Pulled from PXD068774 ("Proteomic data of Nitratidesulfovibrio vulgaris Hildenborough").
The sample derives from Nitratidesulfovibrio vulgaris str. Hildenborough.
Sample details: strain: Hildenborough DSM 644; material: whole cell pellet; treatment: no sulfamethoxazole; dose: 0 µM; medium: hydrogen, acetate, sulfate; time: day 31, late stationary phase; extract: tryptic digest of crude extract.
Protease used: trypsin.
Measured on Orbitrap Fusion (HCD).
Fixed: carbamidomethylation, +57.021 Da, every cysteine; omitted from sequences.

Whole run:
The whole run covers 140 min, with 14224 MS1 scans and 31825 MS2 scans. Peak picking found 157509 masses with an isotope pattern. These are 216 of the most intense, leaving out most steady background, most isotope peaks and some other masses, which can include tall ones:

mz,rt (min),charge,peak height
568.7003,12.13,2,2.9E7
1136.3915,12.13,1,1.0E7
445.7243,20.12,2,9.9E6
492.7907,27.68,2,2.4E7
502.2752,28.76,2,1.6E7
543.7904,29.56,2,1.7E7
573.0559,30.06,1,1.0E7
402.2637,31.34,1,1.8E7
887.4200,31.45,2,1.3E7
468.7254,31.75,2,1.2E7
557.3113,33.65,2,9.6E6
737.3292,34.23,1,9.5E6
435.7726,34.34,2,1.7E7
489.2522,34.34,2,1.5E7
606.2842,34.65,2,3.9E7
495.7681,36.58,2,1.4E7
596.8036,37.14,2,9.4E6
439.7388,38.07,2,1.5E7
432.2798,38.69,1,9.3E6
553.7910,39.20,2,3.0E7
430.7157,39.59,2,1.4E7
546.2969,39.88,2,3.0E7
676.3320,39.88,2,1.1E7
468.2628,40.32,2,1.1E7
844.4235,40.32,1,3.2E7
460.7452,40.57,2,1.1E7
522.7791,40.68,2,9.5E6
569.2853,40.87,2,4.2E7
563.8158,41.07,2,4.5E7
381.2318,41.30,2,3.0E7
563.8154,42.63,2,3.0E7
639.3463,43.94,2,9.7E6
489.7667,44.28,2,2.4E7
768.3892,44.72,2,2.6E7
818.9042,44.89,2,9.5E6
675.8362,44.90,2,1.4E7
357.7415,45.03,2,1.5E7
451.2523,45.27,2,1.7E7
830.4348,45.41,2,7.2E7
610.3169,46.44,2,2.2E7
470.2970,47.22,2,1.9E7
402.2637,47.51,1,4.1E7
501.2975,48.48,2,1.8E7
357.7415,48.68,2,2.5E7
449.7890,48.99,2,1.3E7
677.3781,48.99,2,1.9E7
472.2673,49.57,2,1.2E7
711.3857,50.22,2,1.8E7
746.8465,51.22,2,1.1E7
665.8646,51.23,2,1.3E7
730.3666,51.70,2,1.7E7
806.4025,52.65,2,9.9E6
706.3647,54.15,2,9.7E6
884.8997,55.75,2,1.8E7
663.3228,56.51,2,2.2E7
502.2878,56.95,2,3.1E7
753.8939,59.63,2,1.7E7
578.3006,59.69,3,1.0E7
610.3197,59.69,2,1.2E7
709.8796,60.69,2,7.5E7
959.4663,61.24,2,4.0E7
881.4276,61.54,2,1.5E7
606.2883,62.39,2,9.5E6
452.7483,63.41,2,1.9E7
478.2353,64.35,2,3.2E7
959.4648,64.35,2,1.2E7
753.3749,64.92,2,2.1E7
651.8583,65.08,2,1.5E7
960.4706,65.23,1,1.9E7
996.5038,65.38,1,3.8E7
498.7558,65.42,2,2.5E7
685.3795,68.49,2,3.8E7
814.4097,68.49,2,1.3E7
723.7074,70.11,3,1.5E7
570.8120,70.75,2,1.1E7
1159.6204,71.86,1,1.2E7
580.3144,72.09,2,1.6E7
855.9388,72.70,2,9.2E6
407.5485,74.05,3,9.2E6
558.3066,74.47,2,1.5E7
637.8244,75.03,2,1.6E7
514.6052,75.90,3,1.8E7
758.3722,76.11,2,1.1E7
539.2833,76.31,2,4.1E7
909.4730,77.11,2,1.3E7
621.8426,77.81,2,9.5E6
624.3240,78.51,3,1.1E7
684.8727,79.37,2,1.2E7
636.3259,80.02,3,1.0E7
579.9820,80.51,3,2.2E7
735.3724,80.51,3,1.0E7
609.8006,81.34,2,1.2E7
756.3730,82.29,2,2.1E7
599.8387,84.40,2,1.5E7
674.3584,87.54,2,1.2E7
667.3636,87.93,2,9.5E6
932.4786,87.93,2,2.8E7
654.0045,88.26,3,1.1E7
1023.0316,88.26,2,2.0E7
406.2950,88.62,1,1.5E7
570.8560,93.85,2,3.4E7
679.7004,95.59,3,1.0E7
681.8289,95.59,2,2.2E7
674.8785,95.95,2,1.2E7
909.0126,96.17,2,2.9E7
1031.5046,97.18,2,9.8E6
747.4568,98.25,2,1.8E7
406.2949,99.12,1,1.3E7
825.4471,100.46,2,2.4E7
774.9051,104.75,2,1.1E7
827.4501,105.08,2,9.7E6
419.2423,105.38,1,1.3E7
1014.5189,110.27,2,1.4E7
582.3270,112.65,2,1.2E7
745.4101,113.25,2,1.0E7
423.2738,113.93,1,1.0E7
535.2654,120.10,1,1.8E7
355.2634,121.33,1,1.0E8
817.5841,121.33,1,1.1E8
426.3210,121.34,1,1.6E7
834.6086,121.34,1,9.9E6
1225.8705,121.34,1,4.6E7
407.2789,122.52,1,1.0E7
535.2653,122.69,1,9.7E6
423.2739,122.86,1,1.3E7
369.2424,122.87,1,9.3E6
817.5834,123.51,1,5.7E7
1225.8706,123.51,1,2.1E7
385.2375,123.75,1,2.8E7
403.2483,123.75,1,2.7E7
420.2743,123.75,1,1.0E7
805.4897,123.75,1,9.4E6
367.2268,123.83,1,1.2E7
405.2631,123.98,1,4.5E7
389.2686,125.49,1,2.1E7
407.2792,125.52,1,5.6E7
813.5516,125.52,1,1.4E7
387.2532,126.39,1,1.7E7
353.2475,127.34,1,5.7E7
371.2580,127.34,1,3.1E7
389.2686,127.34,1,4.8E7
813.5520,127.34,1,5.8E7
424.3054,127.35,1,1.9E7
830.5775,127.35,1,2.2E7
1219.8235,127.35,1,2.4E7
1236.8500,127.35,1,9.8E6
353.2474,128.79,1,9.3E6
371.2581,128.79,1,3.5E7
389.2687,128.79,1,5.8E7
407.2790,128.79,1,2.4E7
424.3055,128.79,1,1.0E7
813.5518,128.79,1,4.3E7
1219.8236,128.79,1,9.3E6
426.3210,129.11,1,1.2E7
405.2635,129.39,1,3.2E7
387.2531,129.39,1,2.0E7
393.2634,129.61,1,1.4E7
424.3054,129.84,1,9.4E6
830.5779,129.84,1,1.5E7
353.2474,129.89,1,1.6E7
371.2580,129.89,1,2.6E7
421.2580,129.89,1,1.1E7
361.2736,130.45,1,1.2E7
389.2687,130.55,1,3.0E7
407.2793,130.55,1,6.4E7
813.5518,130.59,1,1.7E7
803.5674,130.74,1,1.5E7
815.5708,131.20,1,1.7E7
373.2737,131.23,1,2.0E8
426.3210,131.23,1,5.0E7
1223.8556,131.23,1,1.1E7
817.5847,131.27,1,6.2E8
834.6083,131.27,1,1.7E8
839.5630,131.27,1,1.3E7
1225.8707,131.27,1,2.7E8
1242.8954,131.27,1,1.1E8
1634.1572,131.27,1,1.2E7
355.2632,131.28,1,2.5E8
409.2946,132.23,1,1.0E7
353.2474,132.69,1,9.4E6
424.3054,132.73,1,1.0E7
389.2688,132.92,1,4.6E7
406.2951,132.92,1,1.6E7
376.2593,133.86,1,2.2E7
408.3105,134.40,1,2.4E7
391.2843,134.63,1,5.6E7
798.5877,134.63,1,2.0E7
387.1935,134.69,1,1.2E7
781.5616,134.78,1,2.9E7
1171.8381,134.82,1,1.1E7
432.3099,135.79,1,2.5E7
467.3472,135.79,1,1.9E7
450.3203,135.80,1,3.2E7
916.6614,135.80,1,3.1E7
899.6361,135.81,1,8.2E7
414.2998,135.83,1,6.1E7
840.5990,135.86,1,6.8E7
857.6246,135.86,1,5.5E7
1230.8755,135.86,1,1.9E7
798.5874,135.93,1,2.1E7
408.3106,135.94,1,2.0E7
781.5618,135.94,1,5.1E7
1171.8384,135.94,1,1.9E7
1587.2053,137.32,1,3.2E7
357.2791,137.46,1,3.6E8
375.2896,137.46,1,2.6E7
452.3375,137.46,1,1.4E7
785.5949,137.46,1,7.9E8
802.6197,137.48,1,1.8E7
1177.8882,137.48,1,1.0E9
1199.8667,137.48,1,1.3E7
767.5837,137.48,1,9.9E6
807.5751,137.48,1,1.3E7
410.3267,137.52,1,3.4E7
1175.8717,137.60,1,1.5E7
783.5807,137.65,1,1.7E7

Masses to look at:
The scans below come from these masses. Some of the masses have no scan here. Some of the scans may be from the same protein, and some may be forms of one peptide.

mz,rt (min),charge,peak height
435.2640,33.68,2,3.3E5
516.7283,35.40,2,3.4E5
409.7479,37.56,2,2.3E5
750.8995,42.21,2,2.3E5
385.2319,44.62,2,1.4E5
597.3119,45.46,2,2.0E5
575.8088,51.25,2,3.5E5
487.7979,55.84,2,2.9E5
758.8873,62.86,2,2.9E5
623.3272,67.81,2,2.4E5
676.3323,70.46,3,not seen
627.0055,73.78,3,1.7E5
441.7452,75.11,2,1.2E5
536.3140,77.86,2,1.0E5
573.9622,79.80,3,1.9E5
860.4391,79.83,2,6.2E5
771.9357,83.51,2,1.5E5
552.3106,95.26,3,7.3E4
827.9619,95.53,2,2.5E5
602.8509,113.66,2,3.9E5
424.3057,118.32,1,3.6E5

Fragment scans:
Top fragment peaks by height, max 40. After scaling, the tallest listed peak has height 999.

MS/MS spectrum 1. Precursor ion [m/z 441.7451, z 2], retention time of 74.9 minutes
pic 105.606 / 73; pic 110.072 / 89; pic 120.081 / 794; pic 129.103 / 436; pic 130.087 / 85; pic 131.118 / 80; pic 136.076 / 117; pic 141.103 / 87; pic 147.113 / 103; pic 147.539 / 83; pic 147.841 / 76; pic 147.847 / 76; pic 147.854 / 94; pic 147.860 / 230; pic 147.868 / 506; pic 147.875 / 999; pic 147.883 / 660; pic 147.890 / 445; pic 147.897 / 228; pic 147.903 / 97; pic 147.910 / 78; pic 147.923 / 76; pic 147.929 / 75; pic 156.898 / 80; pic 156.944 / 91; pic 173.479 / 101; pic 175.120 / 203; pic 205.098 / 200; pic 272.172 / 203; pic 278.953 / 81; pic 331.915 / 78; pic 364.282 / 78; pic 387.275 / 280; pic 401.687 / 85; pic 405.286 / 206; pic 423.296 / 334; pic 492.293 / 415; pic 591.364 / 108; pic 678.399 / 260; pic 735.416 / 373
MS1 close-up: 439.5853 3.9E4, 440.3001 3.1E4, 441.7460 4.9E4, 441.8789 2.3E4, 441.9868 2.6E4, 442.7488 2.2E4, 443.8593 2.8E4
Assignments: 120.081: F immonium | 175.120: y1 | 205.098: b2 | 492.293: y4 | 591.364: y5 | 678.399: y6 | 735.416: y7
Hits:
- FGSVFGLR | 0.99

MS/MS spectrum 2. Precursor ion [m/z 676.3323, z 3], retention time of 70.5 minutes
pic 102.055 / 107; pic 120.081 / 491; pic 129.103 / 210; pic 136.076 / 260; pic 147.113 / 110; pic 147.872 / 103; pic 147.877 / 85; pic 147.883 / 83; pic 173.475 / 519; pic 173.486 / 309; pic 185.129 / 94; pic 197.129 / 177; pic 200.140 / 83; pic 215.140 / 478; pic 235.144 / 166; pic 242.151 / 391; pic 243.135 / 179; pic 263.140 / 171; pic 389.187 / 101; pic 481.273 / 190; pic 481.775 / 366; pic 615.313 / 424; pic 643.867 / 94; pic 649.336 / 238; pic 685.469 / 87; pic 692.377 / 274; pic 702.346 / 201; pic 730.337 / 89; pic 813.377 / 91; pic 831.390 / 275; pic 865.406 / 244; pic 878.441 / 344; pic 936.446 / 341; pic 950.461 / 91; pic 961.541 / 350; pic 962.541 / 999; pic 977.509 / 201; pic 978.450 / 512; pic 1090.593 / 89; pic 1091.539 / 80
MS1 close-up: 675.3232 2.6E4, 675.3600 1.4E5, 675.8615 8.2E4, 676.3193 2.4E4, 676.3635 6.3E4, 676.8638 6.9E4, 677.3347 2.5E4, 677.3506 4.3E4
Assignments: 102.055: E immonium | 120.081: F immonium | 129.103: y1-H2O | 136.076: Y immonium | 147.113: y1 | 615.313: b5 | 649.336: y11++ | 702.346: y6 | 730.337: b6 | 813.377: b7-H2O | 831.390: b7 | 865.406: y7 | 936.446: y8 | 950.461: a8 | 978.450: b8 | 1091.539: b9
Hits:
- IRETDDTFLAYSPNEQK | 0.99

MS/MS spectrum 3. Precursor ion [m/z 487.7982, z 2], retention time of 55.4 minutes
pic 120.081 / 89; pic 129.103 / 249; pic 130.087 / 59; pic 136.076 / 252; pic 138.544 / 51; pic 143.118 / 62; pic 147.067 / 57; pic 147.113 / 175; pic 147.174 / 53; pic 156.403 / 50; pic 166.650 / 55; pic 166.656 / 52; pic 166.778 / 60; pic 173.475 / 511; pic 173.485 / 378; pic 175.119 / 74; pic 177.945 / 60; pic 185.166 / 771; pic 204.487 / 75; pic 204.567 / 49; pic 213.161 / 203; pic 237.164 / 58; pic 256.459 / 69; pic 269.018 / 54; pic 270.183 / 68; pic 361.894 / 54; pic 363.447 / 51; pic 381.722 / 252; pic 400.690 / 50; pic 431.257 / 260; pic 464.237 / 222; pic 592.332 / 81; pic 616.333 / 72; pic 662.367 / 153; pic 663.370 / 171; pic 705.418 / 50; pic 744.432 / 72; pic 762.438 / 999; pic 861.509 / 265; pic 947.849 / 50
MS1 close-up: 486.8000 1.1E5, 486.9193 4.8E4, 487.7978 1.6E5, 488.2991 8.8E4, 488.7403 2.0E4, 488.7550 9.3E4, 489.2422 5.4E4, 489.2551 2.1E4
Assignments: none
Hits: no confident match

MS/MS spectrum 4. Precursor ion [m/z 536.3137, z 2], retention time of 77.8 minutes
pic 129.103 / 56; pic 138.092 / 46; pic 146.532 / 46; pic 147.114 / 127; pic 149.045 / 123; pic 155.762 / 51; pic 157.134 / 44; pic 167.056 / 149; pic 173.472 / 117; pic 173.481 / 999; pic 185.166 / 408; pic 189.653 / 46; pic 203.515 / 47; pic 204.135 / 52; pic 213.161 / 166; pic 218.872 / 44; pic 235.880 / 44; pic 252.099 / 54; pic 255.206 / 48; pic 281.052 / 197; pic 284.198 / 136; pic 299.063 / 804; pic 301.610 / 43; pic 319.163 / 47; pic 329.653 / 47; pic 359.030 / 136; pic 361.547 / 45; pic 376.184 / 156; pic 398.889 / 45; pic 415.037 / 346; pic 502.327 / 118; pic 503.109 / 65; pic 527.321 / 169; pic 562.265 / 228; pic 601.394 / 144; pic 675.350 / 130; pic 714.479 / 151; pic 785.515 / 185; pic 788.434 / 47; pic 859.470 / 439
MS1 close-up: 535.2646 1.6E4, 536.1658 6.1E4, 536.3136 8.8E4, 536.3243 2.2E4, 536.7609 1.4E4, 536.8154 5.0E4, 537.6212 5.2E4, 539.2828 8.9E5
Assignments: 129.103: y1-H2O | 147.114: y1 | 185.166: a2 | 204.135: y2 | 213.161: b2 | 284.198: b3 | 319.163: y3 | 376.184: y4 | 562.265: y5 | 675.350: y6 | 788.434: y7 | 859.470: y8
Hits:
- VIALIWGN(deam)GK | 0.98

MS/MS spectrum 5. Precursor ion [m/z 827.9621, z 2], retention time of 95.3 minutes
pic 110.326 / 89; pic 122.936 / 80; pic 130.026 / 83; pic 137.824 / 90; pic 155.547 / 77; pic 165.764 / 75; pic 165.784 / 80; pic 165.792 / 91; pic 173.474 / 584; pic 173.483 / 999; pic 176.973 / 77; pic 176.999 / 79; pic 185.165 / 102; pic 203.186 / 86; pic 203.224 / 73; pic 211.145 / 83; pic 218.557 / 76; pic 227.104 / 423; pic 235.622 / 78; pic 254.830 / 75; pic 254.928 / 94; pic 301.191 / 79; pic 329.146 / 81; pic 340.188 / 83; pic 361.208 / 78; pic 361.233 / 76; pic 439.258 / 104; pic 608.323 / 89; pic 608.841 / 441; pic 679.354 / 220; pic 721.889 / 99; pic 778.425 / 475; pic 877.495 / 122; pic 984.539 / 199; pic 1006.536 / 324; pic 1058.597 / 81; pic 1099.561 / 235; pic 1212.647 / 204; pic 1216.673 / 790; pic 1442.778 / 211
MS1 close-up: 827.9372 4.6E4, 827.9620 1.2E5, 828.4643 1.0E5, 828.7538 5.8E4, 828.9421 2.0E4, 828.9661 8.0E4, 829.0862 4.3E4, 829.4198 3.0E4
Assignments: 185.165: a2 | 340.188: internal LPE | 439.258: b4 | 608.323: y6 | 608.841: y12++ | 679.354: y7 | 721.889: y14++ | 1006.536: y10 | 1216.673: y12 | 1442.778: y14
Hits:
- VLPEPLEVVATGGFAR | 0.90

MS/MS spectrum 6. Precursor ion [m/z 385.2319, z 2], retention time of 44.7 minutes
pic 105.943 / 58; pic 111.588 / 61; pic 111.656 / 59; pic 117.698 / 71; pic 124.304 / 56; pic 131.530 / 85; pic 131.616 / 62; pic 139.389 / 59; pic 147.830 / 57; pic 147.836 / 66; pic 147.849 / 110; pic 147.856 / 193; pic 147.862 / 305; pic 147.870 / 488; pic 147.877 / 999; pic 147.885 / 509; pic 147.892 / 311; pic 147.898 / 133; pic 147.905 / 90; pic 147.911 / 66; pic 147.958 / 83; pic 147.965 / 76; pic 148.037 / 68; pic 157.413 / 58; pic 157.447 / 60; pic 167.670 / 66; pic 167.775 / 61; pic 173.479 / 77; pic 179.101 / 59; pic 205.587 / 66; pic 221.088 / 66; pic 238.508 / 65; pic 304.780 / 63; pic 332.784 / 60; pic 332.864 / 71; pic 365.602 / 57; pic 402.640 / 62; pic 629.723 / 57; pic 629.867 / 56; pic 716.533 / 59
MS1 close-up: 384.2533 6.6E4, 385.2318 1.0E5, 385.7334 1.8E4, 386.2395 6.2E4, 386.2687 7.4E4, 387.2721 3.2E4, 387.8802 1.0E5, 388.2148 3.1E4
Assignments: none
Hits: not identified

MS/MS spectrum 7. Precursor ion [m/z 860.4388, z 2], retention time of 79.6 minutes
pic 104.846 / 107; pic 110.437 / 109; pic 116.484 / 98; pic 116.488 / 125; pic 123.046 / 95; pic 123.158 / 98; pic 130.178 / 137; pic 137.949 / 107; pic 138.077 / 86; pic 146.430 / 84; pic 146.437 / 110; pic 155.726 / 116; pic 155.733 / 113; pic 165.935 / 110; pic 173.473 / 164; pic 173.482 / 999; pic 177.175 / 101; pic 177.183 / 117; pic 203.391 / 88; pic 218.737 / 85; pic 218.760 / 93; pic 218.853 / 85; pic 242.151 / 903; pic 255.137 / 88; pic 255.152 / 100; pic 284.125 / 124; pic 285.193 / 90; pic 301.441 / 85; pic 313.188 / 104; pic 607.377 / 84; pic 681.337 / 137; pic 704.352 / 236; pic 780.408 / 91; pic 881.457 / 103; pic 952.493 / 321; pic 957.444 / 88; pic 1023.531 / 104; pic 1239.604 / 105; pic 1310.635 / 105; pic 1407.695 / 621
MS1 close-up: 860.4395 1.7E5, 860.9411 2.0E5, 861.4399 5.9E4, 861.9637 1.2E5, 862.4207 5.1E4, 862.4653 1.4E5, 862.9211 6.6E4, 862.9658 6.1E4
Assignments: 242.151: b3 | 284.125: internal PAD | 285.193: a4 | 313.188: b4 | 681.337: y5 | 704.352: y13++ | 780.408: y6 | 881.457: y7 | 952.493: y8 | 1023.531: y9 | 1239.604: y11 | 1310.635: y12 | 1407.695: y13
Hits:
- GALAPADTAATVWNAYK | 0.99

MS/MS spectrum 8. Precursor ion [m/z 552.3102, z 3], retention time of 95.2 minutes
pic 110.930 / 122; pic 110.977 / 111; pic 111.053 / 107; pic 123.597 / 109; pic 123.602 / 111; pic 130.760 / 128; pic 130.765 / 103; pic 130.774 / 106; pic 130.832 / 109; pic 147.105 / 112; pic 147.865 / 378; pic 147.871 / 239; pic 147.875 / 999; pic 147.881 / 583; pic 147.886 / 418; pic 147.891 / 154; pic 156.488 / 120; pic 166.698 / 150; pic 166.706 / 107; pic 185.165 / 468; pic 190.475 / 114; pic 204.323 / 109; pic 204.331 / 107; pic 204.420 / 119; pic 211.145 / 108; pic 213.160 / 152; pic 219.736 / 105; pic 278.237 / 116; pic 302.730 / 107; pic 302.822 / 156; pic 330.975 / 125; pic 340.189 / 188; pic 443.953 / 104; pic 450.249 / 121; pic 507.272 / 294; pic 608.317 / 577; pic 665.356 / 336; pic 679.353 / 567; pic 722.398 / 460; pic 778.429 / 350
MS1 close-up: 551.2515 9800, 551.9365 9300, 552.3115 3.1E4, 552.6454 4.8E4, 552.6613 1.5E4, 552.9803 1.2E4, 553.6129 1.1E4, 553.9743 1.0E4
Assignments: 185.165: a2 | 213.160: b2 | 340.189: internal LPE | 450.249: y4 | 507.272: y5 | 608.317: y6 | 665.356: internal PEPLEV | 679.353: y7 | 778.429: b7
Hits:
- VLPEPLEVVATGGFAR | 0.90

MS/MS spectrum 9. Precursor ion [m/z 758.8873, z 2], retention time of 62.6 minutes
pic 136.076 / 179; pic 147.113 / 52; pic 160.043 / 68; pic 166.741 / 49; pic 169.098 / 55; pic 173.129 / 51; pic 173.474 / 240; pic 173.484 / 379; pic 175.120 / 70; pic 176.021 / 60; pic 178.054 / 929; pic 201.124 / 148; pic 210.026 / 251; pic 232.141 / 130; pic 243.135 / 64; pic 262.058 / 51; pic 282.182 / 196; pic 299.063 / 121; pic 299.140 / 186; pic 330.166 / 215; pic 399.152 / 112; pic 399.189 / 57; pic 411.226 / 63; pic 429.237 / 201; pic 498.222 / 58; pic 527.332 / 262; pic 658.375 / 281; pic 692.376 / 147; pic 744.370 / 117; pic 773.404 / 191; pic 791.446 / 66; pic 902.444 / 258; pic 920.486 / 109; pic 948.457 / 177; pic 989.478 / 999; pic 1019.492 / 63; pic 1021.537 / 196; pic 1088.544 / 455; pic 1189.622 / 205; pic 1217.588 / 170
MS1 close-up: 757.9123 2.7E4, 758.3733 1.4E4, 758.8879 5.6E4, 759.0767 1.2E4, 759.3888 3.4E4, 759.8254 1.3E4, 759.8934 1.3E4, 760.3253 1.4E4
Assignments: 169.098: b2-H2O | 173.129: internal SL-CO | 175.120: y1 | 201.124: internal SL | 232.141: y2 | 243.135: internal LE | 282.182: b3-H2O | 330.166: internal SLE | 411.226: b4-H2O | 429.237: b4 | 527.332: y5 | 658.375: y6 | 773.404: y7 | 902.444: y8 | 989.478: y9 | 1088.544: y10 | 1217.588: y11
Hits:
- VSLEVSEDMPVVGR | 0.99

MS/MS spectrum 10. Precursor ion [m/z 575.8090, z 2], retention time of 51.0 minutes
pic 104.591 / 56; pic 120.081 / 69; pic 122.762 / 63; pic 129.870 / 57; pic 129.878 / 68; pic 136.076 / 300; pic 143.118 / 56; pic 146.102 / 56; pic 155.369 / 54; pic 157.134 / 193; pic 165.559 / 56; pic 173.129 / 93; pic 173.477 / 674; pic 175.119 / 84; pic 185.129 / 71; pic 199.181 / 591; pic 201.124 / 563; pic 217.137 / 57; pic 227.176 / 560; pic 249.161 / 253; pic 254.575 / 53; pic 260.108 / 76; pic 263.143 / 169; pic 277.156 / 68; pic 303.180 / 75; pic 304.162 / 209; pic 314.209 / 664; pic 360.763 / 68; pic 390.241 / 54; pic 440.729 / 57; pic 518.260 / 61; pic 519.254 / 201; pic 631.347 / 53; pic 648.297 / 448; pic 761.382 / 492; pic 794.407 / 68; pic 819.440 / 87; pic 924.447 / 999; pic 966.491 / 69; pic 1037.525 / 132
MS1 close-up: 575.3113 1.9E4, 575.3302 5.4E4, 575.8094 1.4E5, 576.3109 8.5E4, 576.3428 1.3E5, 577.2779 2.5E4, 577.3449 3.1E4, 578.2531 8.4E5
Assignments: 136.076: Y immonium | 175.119: y1 | 199.181: a2 | 227.176: b2 | 249.161: internal LY-CO | 277.156: internal LY | 303.180: y2 | 390.241: b3 | 519.254: y4 | 648.297: y5 | 761.382: y6 | 924.447: y7 | 1037.525: y8
Hits:
- LLYLESEQR | 0.99

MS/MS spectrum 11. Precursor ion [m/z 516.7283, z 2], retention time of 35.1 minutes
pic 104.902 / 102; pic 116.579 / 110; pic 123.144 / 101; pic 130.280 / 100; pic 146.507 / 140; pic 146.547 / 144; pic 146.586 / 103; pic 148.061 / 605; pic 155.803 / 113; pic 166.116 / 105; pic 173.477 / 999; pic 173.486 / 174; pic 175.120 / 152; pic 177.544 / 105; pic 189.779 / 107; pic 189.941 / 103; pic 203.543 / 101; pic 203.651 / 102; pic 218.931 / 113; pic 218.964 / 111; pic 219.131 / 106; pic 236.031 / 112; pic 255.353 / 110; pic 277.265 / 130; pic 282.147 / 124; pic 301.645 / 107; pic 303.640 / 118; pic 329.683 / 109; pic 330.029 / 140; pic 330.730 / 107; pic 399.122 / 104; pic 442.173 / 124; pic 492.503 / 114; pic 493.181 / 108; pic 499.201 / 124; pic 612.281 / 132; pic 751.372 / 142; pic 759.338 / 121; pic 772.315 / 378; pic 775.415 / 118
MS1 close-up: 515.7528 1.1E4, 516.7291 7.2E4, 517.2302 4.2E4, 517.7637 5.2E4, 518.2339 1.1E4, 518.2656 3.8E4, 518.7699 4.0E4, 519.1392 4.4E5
Assignments: none
Hits: not identified

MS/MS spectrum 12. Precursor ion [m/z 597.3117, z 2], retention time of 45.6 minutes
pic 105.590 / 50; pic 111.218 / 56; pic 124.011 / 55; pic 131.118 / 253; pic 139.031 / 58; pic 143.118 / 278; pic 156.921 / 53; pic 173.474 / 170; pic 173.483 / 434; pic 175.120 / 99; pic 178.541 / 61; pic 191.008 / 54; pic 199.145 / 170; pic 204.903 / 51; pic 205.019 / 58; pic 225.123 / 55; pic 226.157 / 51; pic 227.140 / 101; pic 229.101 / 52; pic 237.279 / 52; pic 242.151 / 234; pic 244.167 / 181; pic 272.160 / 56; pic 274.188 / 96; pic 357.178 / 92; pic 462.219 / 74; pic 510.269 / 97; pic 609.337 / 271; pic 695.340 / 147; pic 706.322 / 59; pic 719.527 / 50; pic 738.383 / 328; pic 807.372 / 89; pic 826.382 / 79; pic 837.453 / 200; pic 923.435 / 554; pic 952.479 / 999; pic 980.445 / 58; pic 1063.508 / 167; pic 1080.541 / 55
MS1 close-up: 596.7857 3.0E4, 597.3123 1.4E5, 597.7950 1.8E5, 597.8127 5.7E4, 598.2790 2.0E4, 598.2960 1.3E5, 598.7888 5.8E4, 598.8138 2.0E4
Assignments: 175.120: y1 | 225.123: b2-NH3 | 242.151: b2 | 357.178: b3 | 510.269: y4 | 609.337: y5 | 738.383: y6 | 837.453: y7 | 952.479: y8 | 1063.508: y9-NH3 | 1080.541: y9
Hits:
- LQDVEVFSTR | 0.99

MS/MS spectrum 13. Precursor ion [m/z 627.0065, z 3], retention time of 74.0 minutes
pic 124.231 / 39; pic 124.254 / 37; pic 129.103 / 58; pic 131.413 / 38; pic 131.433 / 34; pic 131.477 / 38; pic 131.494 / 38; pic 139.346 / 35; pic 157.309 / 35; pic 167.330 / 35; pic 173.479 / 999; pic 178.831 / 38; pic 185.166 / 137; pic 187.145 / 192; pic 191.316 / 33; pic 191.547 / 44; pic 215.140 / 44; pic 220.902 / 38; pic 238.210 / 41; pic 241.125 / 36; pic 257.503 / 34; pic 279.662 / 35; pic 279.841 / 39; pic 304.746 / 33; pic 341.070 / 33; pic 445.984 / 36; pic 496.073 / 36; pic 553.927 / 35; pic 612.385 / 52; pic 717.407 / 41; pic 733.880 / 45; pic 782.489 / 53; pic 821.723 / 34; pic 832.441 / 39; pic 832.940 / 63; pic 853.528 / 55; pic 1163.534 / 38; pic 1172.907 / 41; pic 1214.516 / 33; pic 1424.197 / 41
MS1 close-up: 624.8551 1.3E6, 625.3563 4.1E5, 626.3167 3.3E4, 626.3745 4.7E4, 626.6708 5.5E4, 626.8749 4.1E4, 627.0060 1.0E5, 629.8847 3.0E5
Assignments: none
Hits: unassigned

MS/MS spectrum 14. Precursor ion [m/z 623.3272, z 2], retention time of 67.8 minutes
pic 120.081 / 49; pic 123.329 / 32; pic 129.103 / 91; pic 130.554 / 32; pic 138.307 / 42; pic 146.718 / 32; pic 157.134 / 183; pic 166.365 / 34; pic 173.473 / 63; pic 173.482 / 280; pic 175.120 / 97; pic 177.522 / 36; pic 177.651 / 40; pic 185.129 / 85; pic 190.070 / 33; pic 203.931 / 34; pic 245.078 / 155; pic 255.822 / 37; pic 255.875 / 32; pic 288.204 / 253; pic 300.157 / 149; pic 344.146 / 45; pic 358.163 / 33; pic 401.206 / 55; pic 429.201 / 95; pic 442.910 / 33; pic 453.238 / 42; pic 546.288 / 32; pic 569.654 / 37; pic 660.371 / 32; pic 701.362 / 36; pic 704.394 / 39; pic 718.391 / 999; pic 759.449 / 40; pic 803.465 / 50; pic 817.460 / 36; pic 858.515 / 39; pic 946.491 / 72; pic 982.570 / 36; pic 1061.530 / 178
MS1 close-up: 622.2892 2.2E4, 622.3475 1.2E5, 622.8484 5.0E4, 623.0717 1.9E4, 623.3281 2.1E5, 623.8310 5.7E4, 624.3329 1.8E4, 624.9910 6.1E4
Assignments: 120.081: F immonium | 157.134: a2 | 175.120: y1 | 185.129: b2 | 245.078: internal DE | 288.204: y2 | 300.157: b3 | 344.146: internal DEV | 358.163: internal LDE | 401.206: a4 | 429.201: b4 | 701.362: y6-NH3 | 718.391: y6 | 817.460: y7 | 1061.530: y9
Hits:
- ALDEVPAFDLR | 0.99

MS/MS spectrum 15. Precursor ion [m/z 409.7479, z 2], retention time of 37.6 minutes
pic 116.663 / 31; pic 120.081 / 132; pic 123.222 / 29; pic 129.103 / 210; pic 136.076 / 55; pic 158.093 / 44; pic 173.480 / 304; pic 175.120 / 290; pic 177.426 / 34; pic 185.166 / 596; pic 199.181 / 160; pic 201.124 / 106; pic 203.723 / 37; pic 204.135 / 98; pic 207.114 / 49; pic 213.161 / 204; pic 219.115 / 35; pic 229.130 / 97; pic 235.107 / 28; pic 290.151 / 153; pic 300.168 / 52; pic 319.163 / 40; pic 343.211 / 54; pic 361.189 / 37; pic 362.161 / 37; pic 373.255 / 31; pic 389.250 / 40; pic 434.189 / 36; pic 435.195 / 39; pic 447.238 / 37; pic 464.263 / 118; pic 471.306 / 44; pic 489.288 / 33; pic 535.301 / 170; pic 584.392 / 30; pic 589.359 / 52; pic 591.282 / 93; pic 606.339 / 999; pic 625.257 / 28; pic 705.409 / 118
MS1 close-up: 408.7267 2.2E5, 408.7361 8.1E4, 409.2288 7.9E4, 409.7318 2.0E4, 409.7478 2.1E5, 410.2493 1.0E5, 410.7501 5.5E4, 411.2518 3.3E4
Assignments: 120.081: F immonium | 158.093: y1-NH3 | 175.120: y1 | 185.166: a2 | 213.161: b2 | 219.115: internal AF | 229.130: y2-NH3 | 290.151: internal AAF | 300.168: y3-NH3 | 361.189: internal AAFA | 447.238: y4-NH3 | 464.263: y4 | 535.301: y5 | 606.339: y6 | 705.409: y7
Hits:
- LVAAFAAR | 0.99

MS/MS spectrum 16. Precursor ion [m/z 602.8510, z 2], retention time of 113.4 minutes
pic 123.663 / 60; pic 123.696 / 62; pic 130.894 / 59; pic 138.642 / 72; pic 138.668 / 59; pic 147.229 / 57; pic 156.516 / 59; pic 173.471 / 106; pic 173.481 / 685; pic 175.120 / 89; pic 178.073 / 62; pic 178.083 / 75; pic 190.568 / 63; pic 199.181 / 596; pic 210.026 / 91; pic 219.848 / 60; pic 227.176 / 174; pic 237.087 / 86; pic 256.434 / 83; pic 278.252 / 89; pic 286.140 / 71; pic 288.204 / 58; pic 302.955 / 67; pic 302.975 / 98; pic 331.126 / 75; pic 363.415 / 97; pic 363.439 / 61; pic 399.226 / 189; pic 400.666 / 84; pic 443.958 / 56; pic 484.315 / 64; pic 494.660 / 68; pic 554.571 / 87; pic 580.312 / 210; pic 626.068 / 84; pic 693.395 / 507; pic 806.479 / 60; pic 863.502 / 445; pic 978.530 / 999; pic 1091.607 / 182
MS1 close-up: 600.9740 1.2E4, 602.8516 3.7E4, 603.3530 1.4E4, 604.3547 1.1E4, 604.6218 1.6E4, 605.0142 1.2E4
Assignments: 175.120: y1 | 199.181: a2 | 227.176: b2 | 286.140: internal LDG | 288.204: y2 | 399.226: b4 | 580.312: y4 | 693.395: y5 | 806.479: y6 | 863.502: y7 | 978.530: y8 | 1091.607: y9
Hits:
- LLDGILYELR | 0.99

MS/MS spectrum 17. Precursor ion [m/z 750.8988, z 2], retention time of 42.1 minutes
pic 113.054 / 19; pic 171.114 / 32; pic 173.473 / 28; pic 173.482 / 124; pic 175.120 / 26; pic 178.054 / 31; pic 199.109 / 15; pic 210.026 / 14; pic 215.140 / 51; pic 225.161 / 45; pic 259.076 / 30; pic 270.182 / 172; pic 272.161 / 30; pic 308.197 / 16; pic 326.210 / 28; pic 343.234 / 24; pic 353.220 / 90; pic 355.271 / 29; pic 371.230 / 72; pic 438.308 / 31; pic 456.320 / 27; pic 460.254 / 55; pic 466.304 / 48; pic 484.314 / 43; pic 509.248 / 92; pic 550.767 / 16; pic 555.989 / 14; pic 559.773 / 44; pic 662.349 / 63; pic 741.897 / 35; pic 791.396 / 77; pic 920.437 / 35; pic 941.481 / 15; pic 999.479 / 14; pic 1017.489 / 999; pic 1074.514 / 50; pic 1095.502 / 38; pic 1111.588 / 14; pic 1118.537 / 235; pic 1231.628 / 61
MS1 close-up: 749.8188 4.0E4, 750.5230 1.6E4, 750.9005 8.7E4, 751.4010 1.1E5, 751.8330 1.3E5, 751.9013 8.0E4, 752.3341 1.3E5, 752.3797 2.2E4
Assignments: 171.114: b2 | 175.120: y1 | 199.109: internal TP | 215.140: internal LT | 270.182: b3 | 371.230: internal GVLT | 456.320: a5 | 460.254: y4 | 466.304: b5-H2O | 484.314: b5 | 509.248: y9++ | 550.767: y10-H2O++ | 559.773: y10++ | 662.349: y6 | 741.897: parent-H2O++ | 791.396: y7 | 920.437: y8 | 999.479: y9-H2O | 1017.489: y9 | 1118.537: y10 | 1231.628: y11
Hits:
- LGVLTPEETTPSTR | 0.99

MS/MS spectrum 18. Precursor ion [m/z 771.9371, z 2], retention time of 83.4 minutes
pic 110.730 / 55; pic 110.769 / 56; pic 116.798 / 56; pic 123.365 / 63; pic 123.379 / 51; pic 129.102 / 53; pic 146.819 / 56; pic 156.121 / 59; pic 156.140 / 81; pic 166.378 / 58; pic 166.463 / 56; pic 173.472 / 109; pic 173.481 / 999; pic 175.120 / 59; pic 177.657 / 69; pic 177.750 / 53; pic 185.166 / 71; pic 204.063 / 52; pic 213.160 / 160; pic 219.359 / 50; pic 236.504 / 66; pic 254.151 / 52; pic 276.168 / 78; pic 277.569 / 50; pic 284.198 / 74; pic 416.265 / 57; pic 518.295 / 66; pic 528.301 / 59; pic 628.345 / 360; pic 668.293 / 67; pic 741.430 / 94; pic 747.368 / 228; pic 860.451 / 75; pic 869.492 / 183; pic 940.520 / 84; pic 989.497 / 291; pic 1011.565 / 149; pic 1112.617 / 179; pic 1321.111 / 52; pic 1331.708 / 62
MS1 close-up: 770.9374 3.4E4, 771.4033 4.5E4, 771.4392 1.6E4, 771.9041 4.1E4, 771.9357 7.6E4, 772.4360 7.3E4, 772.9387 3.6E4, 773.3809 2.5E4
Assignments: 175.120: y1 | 185.166: a2 | 213.160: b2 | 284.198: b3 | 416.265: y4 | 628.345: y6 | 741.430: y7 | 869.492: y8 | 940.520: y9 | 1011.565: y10 | 1112.617: y11
Hits:
- VLAFTAAQIPDIAGR | 0.99
Looks chimeric with: QGIEQELNDLETR/2 at m/z 772.88, with 276.168: y2 | 518.295: y4 | 747.368: y6 | 860.451: y7 | 989.497: y8

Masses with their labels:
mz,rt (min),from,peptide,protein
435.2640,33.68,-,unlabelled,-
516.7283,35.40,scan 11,unlabelled,-
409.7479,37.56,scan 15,LVAAFAAR,coaX
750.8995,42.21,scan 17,LGVLTPEETTPSTR,"Glycosyl transferase, group 2 family protein (Q726W4)"
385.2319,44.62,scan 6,unlabelled,-
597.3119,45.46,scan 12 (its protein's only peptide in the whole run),LQDVEVFSTR,"Permease, putative (Q72BH3) (rests on one peptide)"
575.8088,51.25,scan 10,LLYLESEQR,coaX
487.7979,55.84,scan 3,unlabelled,-
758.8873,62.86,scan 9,VSLEVSEDMPVVGR,coaX
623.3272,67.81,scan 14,ALDEVPAFDLR,"Glycosyl transferase, group 2 family protein (Q726W4)"
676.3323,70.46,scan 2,IRETDDTFLAYSPNEQK,Lipoprotein (Q72BQ2)
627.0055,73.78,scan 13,unlabelled,-
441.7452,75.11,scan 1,FGSVFGLR,Lipoprotein (Q72BQ2)
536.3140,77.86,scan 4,VIALIWGN(deam)GK,Lipoprotein (Q72BQ2)
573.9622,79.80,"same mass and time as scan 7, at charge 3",GALAPADTAATVWNAYK,Lipoprotein (Q72BQ2)
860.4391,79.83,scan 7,GALAPADTAATVWNAYK,Lipoprotein (Q72BQ2)
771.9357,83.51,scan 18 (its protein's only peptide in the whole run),VLAFTAAQIPDIAGR,GTPase (Q72FZ5) (rests on one peptide)
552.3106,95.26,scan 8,VLPEPLEVVATGGFAR,coaX
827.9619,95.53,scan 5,VLPEPLEVVATGGFAR,coaX
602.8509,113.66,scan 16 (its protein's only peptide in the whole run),LLDGILYELR,DUF1844 domain-containing protein (Q72ES6) (rests on one peptide)
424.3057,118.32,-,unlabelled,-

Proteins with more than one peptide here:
- Scans 1, 2, 4 and 7: 4 peptides of Lipoprotein (DVU_1582, Q72BQ2). These scans cover residues 36-52, 82-91, 109-125 and 158-165 of its 279 residues.
- Scans 5, 8, 9, 10 and 15: 4 peptides of Type III pantothenate kinase (coaX, Q72F93). These scans cover residues 114-121, 175-188, 216-231 and 254-262 of its 262 residues.
- Scans 14 and 17: 2 peptides of Glycosyl transferase, group 2 family protein (DVU_2992, Q726W4). These scans cover residues 47-60 and 443-453 of its 538 residues.